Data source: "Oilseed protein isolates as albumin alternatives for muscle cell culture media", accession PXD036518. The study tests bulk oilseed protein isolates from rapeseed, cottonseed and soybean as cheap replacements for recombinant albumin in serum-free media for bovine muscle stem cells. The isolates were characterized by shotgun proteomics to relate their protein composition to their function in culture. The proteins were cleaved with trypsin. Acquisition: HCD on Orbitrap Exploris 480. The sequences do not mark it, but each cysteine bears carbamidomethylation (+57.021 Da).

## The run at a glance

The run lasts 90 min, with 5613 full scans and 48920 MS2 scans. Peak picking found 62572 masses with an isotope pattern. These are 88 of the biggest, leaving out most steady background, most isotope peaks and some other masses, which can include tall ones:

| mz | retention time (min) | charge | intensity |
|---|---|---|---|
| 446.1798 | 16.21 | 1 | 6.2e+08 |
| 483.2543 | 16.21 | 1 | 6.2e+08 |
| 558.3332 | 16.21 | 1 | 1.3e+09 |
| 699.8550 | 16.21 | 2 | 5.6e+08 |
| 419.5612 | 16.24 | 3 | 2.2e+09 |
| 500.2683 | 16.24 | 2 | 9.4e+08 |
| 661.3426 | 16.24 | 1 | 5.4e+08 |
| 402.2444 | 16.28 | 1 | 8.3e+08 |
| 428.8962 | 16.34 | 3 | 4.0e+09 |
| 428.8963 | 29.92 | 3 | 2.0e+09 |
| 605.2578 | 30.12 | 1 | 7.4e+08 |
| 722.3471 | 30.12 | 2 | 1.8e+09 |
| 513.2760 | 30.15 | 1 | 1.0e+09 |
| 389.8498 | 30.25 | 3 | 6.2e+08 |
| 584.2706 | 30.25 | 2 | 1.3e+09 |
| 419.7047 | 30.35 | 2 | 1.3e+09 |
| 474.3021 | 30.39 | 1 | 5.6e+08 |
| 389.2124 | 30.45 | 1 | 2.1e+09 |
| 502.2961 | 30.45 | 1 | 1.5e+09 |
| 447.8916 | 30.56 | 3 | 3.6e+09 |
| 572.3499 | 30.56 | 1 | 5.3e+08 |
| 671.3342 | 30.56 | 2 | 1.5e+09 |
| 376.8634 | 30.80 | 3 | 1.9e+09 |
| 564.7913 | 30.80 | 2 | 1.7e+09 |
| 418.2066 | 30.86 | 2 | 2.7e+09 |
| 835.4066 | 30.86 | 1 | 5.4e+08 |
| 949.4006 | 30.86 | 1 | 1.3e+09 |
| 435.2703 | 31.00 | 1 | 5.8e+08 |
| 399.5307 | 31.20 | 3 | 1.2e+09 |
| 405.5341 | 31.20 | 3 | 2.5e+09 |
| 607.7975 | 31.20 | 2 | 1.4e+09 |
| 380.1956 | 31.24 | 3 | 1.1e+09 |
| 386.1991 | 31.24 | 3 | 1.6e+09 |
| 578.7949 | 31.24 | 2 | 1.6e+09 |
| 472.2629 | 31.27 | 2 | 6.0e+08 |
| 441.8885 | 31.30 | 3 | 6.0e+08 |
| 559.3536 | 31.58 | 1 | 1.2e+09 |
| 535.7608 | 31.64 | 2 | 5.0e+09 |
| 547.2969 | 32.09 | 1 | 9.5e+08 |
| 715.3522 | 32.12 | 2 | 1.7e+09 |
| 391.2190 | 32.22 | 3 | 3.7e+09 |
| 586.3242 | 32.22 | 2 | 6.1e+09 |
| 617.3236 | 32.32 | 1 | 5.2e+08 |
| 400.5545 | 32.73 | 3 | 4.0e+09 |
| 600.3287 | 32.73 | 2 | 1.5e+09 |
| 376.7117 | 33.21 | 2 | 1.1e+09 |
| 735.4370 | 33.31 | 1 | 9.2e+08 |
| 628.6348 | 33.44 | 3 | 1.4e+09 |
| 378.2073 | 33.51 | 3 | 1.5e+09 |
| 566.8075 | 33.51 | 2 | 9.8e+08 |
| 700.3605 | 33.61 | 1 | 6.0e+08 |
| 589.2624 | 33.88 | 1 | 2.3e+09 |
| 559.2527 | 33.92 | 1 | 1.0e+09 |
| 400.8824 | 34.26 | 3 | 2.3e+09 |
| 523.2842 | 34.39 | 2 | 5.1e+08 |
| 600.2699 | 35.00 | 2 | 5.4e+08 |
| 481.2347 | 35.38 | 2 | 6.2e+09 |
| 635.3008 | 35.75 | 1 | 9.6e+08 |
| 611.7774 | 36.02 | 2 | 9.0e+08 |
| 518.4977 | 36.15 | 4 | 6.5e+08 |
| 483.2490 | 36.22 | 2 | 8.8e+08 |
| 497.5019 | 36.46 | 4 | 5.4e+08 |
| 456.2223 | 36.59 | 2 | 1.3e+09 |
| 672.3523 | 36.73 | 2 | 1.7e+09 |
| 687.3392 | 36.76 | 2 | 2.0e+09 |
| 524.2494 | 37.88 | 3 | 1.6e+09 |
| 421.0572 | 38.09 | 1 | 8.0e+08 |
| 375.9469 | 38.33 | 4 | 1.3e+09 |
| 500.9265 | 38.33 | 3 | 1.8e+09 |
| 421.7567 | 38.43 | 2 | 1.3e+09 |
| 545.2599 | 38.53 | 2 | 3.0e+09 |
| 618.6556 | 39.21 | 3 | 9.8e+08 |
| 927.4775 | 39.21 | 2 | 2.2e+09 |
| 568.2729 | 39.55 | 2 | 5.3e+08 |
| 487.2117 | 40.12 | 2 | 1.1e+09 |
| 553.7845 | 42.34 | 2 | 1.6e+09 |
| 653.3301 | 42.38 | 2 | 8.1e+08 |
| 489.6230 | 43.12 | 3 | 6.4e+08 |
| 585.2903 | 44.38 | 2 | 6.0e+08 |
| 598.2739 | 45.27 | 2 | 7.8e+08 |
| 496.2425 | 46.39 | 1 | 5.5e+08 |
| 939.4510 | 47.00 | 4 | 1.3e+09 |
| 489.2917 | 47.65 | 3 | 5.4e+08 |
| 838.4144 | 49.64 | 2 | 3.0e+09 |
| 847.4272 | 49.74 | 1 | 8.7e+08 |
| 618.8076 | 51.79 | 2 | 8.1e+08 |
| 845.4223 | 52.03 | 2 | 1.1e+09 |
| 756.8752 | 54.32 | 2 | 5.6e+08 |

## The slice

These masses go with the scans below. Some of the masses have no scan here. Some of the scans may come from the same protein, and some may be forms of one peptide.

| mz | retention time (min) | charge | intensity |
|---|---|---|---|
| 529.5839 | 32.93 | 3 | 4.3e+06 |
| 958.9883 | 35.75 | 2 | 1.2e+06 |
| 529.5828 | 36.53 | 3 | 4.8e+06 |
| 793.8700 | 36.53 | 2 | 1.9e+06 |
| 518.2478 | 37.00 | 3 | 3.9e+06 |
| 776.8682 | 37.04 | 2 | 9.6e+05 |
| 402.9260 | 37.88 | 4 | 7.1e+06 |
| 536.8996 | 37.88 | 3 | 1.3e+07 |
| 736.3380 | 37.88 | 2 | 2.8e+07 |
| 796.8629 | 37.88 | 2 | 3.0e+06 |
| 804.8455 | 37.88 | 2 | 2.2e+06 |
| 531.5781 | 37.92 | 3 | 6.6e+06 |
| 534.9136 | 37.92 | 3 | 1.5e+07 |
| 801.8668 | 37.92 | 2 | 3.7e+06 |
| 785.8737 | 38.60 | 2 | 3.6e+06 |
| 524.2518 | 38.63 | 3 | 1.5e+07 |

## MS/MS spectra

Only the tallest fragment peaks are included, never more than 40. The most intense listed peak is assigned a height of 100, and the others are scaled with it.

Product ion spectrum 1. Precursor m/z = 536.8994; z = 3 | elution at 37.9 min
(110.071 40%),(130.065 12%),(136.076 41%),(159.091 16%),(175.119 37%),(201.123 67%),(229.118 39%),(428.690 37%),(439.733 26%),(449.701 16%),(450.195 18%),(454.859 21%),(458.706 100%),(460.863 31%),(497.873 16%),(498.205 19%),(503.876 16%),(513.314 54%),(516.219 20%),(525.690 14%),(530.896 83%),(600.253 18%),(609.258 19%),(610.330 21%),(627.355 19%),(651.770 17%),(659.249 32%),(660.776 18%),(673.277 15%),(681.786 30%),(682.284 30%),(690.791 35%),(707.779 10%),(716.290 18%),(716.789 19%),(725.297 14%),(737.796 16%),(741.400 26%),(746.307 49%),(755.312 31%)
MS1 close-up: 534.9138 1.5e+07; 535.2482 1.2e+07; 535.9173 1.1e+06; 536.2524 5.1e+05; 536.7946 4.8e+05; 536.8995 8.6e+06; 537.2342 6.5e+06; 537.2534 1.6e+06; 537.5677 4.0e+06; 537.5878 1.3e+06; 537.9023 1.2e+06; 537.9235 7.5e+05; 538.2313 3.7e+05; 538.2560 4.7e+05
Peak labels: {"175.119": "y1", "513.314": "y4", "627.355": "y5", "741.400": "y6", "439.733": "y7++", "516.219": "y8++", "609.258": "y9++", "690.791": "y10++", "460.863": "y10+++", "755.312": "y11++", "503.876": "y11+++", "229.118": "b2", "610.330": "y5-NH3", "600.253": "y9-H2O++", "681.786": "y10-H2O++", "682.284": "y10-NH3++", "746.307": "y11-H2O++", "201.123": "a2", "530.896": "parent-H2O+++", "110.071": "immonium H", "136.076": "immonium Y", "159.091": "immonium W"}
Best candidate: VEYWDHNNPQIR with a calcium ion in place of two protons (+37.947 Da) (unlocalised) (good)

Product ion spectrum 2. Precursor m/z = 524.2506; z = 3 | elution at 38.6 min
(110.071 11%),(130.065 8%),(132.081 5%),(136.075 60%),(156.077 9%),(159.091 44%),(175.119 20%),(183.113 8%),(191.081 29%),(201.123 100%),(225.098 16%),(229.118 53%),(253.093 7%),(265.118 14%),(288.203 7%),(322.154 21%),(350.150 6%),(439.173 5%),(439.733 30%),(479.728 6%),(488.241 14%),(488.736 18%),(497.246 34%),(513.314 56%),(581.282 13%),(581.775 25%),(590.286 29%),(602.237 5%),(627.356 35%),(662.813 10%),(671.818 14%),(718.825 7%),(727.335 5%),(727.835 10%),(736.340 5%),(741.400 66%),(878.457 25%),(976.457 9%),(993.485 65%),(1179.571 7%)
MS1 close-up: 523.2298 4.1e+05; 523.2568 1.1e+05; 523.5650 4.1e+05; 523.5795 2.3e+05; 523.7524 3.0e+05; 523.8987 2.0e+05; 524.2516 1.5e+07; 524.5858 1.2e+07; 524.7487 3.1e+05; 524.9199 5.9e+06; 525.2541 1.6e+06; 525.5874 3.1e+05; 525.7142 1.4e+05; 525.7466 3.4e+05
Against scan 1, the neutral mass is about 37.95 Da lighter. Shared peaks include that scan's b2, y1, y4, y5, y6 and y7++. Shifted by that mass, divided by the ion's charge: that scan's y8++ to 497.246, y9++ to 590.286, y10++ to 671.818, y11++ to 736.340.
Peak labels: {"175.119": "y1", "288.203": "y2", "513.314": "y4", "627.356": "y5", "741.400": "y6", "878.457": "y7", "439.733": "y7++", "993.485": "y8", "497.246": "y8++", "1179.571": "y9", "590.286": "y9++", "671.818": "y10++", "736.340": "y11++", "229.118": "b2", "976.457": "y8-NH3", "488.241": "y8-H2O++", "488.736": "y8-NH3++", "581.282": "y9-H2O++", "581.775": "y9-NH3++", "662.813": "y10-H2O++", "727.335": "y11-H2O++", "201.123": "a2", "225.098": "internal-DH-CO", "253.093": "internal-DH", "322.154": "internal-YW-CO", "350.150": "internal-YW", "439.173": "internal-WDH", "602.237": "internal-YWDH", "110.071": "immonium H", "136.075": "immonium Y", "159.091": "immonium W"}
Best candidate: VEYWDHNNPQIR (firm)

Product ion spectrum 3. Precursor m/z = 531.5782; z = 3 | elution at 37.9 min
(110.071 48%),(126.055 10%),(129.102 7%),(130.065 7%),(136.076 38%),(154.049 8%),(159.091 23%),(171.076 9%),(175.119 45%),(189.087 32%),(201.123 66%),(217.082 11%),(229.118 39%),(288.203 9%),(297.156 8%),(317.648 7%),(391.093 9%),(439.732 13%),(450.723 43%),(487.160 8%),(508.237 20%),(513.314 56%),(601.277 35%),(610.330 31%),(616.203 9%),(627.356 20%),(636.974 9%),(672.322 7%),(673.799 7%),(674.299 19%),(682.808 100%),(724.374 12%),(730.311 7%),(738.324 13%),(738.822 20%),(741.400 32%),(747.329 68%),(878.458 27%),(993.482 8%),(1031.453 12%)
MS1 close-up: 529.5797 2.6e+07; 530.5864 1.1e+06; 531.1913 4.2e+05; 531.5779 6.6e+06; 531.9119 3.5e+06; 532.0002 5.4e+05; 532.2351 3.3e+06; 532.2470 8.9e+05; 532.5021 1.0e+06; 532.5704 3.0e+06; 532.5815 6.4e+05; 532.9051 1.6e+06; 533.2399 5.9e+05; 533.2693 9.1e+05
Relative to scan 2, the neutral mass is about 21.98 Da heavier. The peaks in common include that scan's b2, y1, y2, y4, y5, y6, y7 and y7++. Shifted by that mass, divided by the ion's charge: scan 2's y8++ to 508.237, y9++ to 601.277, y10++ to 682.808, y11++ to 747.329.
Peak labels: {"175.119": "y1", "288.203": "y2", "513.314": "y4", "627.356": "y5", "741.400": "y6", "878.458": "y7", "439.732": "y7++", "508.237": "y8++", "601.277": "y9++", "682.808": "y10++", "747.329": "y11++", "229.118": "b2", "610.330": "y5-NH3", "724.374": "y6-NH3", "673.799": "y10-H2O++", "674.299": "y10-NH3++", "738.324": "y11-H2O++", "738.822": "y11-NH3++", "201.123": "a2", "487.160": "internal-YWD[Cation:Na]", "616.203": "internal-EYWD[Cation:Na]", "110.071": "immonium H", "136.076": "immonium Y", "159.091": "immonium W"}
Best candidate: VEYWDHNNPQIR, carrying a sodium ion in place of a proton (+21.982 Da) at an undetermined site (good)

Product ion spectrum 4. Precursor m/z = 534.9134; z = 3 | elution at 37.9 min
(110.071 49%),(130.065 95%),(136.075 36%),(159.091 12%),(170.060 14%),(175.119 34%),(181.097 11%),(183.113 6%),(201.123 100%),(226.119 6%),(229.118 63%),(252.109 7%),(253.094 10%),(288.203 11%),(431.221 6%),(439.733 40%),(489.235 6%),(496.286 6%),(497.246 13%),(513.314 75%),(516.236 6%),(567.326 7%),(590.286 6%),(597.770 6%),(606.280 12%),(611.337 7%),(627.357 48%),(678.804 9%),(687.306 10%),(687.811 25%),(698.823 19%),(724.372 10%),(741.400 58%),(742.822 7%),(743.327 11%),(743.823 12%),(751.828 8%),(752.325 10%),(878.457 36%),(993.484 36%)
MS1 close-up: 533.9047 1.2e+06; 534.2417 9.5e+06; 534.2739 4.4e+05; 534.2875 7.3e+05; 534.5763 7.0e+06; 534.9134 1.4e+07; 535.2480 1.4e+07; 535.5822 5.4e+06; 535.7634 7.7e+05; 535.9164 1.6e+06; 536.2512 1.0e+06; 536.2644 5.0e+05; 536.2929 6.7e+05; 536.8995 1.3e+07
Relative to scan 2, the neutral mass is about 31.99 Da heavier. Shared peaks include scan 2's y2, y4, y5, y6, y7, y7++, y8 and y8++. Shifted by that mass, divided by the ion's charge: that scan's y9++ to 606.280, y10++ to 687.811.
Peak labels: {"175.119": "y1", "288.203": "y2", "513.314": "y4", "627.357": "y5", "741.400": "y6", "878.457": "y7", "439.733": "y7++", "993.484": "y8", "497.246": "y8++", "606.280": "y9++", "687.811": "y10++", "229.118": "b2", "496.286": "y4-NH3", "724.372": "y6-NH3", "431.221": "y7-NH3++", "597.770": "y9-NH3++", "678.804": "y10-H2O++", "743.327": "y11-H2O++", "743.823": "y11-NH3++", "201.123": "a2", "226.119": "internal-PQ", "252.109": "internal-HN", "253.094": "internal-DH", "110.071": "immonium H", "136.075": "immonium Y", "159.091": "immonium W"}
Best candidate: VEYW[Dioxidation]DHNNPQIR (good)

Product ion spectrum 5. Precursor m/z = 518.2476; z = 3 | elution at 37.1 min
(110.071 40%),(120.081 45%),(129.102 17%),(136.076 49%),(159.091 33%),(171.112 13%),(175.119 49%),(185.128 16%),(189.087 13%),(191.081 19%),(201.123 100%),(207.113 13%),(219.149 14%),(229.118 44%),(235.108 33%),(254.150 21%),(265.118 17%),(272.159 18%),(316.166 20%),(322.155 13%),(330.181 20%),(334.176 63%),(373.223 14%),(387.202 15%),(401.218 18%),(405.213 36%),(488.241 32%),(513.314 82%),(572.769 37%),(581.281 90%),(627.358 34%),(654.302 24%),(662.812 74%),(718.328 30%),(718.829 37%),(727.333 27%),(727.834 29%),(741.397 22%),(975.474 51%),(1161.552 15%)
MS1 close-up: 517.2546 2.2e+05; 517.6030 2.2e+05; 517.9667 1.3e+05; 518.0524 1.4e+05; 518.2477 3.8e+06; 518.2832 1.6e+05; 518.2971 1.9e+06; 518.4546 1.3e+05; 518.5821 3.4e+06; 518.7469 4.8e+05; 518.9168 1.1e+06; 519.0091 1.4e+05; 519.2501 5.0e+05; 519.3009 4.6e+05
Against scan 2, this peptide measures about 18.01 Da lighter. The peaks in common include scan 2's b2, y1, y4, y5 and y6. Moved by the same mass, divided by the ion's charge: scan 2's y8 to 975.474, y8++ to 488.241, y9 to 1161.552, y9++ to 581.281, y10++ to 662.812.
Peak labels: {"175.119": "y1", "513.314": "y4", "627.358": "y5", "741.397": "y6", "975.474": "y8", "488.241": "y8++", "1161.552": "y9", "581.281": "y9++", "662.812": "y10++", "727.333": "y11++", "229.118": "b2", "572.769": "y9-NH3++", "654.302": "y10-NH3++", "718.328": "y11-H2O++", "201.123": "a2", "110.071": "immonium H", "136.076": "immonium Y", "159.091": "immonium W", "718.829": "y11-H2O++ iso1", "727.834": "y11++ iso1"}
Best candidate: VEYWD[Dehydrated]HNNPQIR (good)

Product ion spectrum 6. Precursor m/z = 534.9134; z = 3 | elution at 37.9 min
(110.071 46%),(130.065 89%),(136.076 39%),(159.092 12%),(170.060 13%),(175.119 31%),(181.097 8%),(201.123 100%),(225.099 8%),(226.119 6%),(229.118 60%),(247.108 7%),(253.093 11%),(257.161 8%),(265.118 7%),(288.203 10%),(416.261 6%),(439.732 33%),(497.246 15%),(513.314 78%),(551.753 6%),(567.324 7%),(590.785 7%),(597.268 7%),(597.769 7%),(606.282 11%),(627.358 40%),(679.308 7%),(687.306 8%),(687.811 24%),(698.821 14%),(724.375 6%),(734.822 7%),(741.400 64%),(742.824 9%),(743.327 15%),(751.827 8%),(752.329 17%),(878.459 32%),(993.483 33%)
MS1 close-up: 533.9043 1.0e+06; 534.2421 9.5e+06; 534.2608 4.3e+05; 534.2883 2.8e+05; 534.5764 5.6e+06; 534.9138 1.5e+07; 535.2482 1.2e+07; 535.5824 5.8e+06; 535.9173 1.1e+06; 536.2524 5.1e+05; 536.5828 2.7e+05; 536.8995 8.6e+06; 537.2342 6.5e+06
Same precursor as scan 4 and at about the same time. The peaks in common include scan 4's y5, y6, y7, y7++, y8, y8++, y9++ and y10++.
Peak labels: {"175.119": "y1", "288.203": "y2", "416.261": "y3", "513.314": "y4", "257.161": "y4++", "627.358": "y5", "741.400": "y6", "878.459": "y7", "439.732": "y7++", "993.483": "y8", "497.246": "y8++", "606.282": "y9++", "687.811": "y10++", "752.329": "y11++", "229.118": "b2", "724.375": "y6-NH3", "597.769": "y9-NH3++", "743.327": "y11-H2O++", "201.123": "a2", "225.099": "internal-DH-CO", "226.119": "internal-PQ", "253.093": "internal-DH", "110.071": "immonium H", "136.076": "immonium Y", "159.092": "immonium W"}
Best candidate: VEYW[Dioxidation]DHNNPQIR (good)

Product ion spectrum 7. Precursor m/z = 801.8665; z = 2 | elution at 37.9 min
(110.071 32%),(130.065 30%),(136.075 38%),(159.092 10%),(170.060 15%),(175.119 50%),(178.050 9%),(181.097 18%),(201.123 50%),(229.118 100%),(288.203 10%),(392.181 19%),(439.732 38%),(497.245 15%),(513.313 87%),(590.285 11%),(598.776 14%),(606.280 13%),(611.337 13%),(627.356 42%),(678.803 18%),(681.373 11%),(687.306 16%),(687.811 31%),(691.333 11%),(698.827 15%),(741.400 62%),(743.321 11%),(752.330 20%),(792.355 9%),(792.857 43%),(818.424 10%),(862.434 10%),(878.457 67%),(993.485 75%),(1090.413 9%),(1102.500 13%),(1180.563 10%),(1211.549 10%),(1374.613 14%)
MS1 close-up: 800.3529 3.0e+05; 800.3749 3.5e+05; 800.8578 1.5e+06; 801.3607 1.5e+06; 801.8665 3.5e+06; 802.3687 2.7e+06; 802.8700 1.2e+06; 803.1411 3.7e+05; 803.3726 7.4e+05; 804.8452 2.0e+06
The same neutral mass as scan 4, at another charge and at about the same time. Shared peaks include that scan's y5, y6, y7, y7++, y8, y8++, y9++ and y10++.
Peak labels: {"175.119": "y1", "288.203": "y2", "513.313": "y4", "627.356": "y5", "741.400": "y6", "878.457": "y7", "439.732": "y7++", "993.485": "y8", "497.245": "y8++", "1211.549": "y9", "606.280": "y9++", "1374.613": "y10", "687.811": "y10++", "752.330": "y11++", "229.118": "b2", "392.181": "b3", "1090.413": "b8", "678.803": "y10-H2O++", "743.321": "y11-H2O++", "201.123": "a2", "792.857": "parent-H2O++", "110.071": "immonium H", "136.075": "immonium Y", "159.092": "immonium W"}
Best candidate: VEYW[Dioxidation]DHNNPQIR (good)

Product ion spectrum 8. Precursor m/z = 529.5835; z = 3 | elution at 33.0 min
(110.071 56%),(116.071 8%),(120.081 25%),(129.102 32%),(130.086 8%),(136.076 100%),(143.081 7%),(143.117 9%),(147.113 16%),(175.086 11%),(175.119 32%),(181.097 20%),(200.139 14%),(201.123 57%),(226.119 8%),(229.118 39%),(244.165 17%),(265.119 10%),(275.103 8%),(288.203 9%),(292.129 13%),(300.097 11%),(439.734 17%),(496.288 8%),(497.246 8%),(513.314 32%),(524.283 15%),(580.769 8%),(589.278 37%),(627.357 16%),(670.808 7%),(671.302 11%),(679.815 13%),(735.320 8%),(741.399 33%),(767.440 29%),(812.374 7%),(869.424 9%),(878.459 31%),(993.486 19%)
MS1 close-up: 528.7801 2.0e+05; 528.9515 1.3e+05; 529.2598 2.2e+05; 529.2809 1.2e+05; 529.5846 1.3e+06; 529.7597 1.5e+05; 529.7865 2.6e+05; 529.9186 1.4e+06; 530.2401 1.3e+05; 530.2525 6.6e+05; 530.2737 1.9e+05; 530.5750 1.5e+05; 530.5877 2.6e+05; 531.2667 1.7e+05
Against scan 2, the neutral mass is about 16.00 Da heavier. Recurring here: that scan's y2, y4, y5, y6, y7, y7++, y8 and y8++. Shifted by that mass, divided by the ion's charge: that scan's y10++ to 679.815.
Peak labels: {"175.119": "y1", "288.203": "y2", "513.314": "y4", "627.357": "y5", "741.399": "y6", "878.459": "y7", "439.734": "y7++", "993.486": "y8", "497.246": "y8++", "679.815": "y10++", "229.118": "b2", "496.288": "y4-NH3", "589.278": "y9-H2O++", "670.808": "y10-H2O++", "671.302": "y10-NH3++", "201.123": "a2", "226.119": "internal-PQ", "110.071": "immonium H", "136.076": "immonium Y"}
Best candidate: VEYW[Oxidation]DHNNPQIR (fair)

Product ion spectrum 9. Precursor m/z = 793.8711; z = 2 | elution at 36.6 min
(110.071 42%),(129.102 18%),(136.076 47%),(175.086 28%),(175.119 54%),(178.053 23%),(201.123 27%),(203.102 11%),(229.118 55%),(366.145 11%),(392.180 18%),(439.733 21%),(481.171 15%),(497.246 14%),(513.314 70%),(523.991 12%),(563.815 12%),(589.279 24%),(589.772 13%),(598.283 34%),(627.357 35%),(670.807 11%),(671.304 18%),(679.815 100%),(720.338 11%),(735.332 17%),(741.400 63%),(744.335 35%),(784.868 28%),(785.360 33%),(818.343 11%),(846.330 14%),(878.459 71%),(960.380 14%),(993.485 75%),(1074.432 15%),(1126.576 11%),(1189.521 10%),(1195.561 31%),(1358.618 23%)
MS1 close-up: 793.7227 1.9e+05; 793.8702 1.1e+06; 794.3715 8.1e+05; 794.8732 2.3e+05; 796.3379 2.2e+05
Compared with scan 2, the neutral mass is about 16.00 Da heavier. Shared peaks include that scan's y1, y4, y5, y6, y7, y7++, y8 and y8++. Shifted by that mass, divided by the ion's charge: scan 2's y9 to 1195.561, y9++ to 598.283, y10++ to 679.815, y11++ to 744.335.
Peak labels: {"175.119": "y1", "513.314": "y4", "627.357": "y5", "741.400": "y6", "878.459": "y7", "439.733": "y7++", "993.485": "y8", "497.246": "y8++", "1195.561": "y9", "598.283": "y9++", "1358.618": "y10", "679.815": "y10++", "744.335": "y11++", "229.118": "b2", "392.180": "b3", "960.380": "b7", "1074.432": "b8", "589.279": "y9-H2O++", "589.772": "y9-NH3++", "670.807": "y10-H2O++", "671.304": "y10-NH3++", "735.332": "y11-H2O++", "201.123": "a2", "784.868": "parent-H2O++", "785.360": "parent-NH3++", "366.145": "internal-YW[Oxidation]", "481.171": "internal-YW[Oxidation]D", "110.071": "immonium H", "136.076": "immonium Y"}
Best candidate: VEYW[Oxidation]DHNNPQIR (good)

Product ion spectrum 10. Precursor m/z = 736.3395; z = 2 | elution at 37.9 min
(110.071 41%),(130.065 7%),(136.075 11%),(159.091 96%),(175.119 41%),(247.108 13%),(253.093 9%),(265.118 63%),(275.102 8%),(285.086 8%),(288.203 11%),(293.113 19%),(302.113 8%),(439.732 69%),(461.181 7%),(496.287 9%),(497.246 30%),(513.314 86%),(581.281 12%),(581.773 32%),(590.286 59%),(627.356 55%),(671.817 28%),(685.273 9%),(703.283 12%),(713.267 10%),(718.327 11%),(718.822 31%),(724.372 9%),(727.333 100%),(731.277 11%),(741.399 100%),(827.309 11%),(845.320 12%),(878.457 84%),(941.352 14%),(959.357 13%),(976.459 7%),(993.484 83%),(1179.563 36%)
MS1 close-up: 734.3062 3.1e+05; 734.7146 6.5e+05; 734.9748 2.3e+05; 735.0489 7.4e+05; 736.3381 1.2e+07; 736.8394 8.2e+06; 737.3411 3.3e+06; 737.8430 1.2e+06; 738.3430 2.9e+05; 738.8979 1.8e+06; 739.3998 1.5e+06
Compared with scan 2, this peptide measures about 99.07 Da lighter. Recurring here: that scan's y6, y7, y7++, y8, y8++, y9, y9++ and y10++.
Peak labels: {"175.119": "y1", "288.203": "y2", "513.314": "y4", "627.356": "y5", "741.399": "y6", "878.457": "y7", "439.732": "y7++", "993.484": "y8", "497.246": "y8++", "1179.563": "y9", "590.286": "y9++", "671.817": "y10++", "293.113": "b2", "731.277": "b5", "845.320": "b6", "959.357": "b7", "496.287": "y4-NH3", "724.372": "y6-NH3", "976.459": "y8-NH3", "581.281": "y9-H2O++", "581.773": "y9-NH3++", "275.102": "b2-H2O", "461.181": "b3-H2O", "713.267": "b5-H2O", "827.309": "b6-H2O", "941.352": "b7-H2O", "265.118": "a2", "703.283": "a5", "727.333": "parent-H2O++", "253.093": "internal-DH", "302.113": "internal-WD", "110.071": "immonium H", "136.075": "immonium Y", "159.091": "immonium W"}
Best candidate: EYWDHNNPQIR (firm)

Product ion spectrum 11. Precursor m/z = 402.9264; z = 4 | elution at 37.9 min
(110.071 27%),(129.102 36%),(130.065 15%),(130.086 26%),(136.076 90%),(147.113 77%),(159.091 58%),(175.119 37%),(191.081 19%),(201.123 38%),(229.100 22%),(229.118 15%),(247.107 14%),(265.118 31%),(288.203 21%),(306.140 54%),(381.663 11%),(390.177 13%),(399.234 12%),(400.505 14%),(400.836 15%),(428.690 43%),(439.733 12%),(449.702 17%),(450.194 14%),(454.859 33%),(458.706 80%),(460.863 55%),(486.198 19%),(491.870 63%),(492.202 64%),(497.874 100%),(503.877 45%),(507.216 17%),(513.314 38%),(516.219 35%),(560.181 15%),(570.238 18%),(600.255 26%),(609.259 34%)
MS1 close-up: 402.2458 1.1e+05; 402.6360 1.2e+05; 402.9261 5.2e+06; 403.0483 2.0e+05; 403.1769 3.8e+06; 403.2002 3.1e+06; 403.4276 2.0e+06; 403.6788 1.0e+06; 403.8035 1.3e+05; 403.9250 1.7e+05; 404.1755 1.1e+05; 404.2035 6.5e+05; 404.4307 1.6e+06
The same neutral mass and time as scan 1, whose b2, y4, y7++, y8++, y9++, y10+++ and y11+++ are here too. So this is probably the same peptide, although on its own this scan gives no match.
Peak labels: -
Best candidate: none found

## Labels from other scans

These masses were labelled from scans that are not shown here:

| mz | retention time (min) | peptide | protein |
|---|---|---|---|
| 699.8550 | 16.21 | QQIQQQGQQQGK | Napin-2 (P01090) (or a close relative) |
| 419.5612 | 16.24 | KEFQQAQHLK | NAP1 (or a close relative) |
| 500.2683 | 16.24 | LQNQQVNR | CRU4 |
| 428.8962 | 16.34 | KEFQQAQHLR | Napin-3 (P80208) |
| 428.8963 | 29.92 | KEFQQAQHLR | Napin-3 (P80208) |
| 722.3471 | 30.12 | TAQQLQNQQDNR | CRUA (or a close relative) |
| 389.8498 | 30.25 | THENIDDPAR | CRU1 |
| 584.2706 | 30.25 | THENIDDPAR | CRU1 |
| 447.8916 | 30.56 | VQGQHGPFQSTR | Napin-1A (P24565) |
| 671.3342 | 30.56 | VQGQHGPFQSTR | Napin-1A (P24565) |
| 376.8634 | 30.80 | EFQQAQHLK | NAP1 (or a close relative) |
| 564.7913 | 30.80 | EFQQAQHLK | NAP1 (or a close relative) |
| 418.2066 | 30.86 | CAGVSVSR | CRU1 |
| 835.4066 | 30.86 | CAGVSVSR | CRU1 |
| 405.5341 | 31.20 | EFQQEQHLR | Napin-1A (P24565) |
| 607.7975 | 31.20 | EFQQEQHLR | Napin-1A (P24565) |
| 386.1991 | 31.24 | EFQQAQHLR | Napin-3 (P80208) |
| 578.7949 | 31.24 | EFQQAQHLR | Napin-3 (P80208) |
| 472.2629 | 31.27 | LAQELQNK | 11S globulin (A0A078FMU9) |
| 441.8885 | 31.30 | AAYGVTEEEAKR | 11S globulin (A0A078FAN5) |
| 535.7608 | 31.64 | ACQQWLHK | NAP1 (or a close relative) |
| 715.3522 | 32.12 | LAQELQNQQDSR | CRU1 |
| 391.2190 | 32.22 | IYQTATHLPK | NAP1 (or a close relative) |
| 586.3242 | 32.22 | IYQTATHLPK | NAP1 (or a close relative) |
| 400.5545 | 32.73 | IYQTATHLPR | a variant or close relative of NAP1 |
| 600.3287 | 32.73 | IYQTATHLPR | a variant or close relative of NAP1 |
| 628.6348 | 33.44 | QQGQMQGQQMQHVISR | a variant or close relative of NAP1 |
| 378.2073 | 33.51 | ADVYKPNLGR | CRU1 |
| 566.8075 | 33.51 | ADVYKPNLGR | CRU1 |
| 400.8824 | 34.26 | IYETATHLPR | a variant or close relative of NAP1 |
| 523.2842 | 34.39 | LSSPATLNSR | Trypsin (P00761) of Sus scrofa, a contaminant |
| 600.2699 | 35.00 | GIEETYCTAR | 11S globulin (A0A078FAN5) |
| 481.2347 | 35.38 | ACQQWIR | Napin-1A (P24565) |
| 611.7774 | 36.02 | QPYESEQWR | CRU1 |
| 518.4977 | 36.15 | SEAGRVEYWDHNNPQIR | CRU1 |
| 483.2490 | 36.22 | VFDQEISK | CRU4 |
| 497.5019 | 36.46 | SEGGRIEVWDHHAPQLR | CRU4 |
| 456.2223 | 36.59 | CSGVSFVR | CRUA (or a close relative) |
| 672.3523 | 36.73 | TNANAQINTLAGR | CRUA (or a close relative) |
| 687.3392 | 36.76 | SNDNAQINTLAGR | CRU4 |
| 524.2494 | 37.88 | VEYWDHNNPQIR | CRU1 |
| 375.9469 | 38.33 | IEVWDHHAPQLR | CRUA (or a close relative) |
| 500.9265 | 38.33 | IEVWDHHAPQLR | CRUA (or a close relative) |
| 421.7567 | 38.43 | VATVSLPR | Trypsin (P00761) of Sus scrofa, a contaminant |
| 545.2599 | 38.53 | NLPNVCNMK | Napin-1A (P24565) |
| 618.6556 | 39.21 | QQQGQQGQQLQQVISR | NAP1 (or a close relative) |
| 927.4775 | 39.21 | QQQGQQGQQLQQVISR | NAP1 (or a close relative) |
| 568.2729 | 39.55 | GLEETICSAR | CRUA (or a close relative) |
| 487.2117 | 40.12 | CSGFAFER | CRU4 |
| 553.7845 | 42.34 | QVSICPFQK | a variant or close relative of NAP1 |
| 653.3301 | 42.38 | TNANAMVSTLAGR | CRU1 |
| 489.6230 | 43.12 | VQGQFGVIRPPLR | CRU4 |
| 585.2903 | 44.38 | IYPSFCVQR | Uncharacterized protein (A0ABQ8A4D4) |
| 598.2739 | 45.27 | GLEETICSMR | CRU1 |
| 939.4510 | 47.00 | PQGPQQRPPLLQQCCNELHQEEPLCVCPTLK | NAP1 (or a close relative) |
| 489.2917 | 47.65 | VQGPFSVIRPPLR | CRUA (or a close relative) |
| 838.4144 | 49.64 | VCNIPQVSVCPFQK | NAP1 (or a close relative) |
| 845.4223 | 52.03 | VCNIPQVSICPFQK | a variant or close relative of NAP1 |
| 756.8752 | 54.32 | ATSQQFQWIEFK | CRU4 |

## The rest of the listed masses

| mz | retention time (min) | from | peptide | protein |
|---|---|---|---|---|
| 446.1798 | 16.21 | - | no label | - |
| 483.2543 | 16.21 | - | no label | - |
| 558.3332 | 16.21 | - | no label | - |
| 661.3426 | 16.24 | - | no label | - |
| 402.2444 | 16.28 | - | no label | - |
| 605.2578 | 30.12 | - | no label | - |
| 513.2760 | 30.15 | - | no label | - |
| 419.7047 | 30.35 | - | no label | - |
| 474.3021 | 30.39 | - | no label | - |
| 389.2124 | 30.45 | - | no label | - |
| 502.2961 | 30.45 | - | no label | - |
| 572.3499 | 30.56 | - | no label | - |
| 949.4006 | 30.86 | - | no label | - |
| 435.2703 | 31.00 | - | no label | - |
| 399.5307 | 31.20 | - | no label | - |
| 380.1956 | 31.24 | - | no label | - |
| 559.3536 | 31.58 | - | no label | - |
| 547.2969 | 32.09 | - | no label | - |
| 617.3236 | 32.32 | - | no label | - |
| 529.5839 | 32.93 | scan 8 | VEYW[Oxidation]DHNNPQIR (uncertain) | CRU1, if the peptide is right |
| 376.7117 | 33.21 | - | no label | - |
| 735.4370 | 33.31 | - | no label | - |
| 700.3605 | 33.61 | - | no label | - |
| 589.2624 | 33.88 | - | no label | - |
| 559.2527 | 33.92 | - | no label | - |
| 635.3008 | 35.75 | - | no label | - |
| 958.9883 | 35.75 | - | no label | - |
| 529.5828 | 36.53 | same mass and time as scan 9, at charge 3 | VEYW[Oxidation]DHNNPQIR | CRU1 |
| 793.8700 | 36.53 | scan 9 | VEYW[Oxidation]DHNNPQIR | CRU1 |
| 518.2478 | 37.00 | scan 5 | VEYWD[Dehydrated]HNNPQIR | CRU1 |
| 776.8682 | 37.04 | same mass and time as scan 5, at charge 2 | VEYWD[Dehydrated]HNNPQIR | CRU1 |
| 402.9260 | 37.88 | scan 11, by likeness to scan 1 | VEYWDHNNPQIR with a calcium ion in place of two protons (+37.947 Da) (unlocalised) | CRU1 |
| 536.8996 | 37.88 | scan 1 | VEYWDHNNPQIR + a calcium ion in place of two protons (+37.947 Da) (site open) | CRU1 |
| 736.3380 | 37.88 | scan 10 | EYWDHNNPQIR | CRU1 |
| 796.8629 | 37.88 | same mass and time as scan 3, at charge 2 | VEYWDHNNPQIR with a sodium ion in place of a proton (+21.982 Da); the site is not settled | CRU1 |
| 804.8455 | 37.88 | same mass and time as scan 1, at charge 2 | VEYWDHNNPQIR plus a calcium ion in place of two protons (+37.947 Da), site not determined | CRU1 |
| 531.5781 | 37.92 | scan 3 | VEYWDHNNPQIR + a sodium ion in place of a proton (+21.982 Da) (site open) | CRU1 |
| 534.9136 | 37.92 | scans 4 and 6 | VEYW[Dioxidation]DHNNPQIR | CRU1 |
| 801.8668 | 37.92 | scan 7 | VEYW[Dioxidation]DHNNPQIR | CRU1 |
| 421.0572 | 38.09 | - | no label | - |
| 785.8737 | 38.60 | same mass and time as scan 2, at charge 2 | VEYWDHNNPQIR | CRU1 |
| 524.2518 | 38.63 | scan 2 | VEYWDHNNPQIR | CRU1 |
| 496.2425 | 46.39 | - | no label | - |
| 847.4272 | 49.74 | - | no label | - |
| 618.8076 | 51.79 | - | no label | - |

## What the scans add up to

- Scans 1, 2, 3, 4, 5, 6, 7, 9 and 10: 2 peptides of Cruciferin CRU1 (CRU1, P33525). These scans cover residues 58-69 of its 509 residues. Scan 8 may belong here too.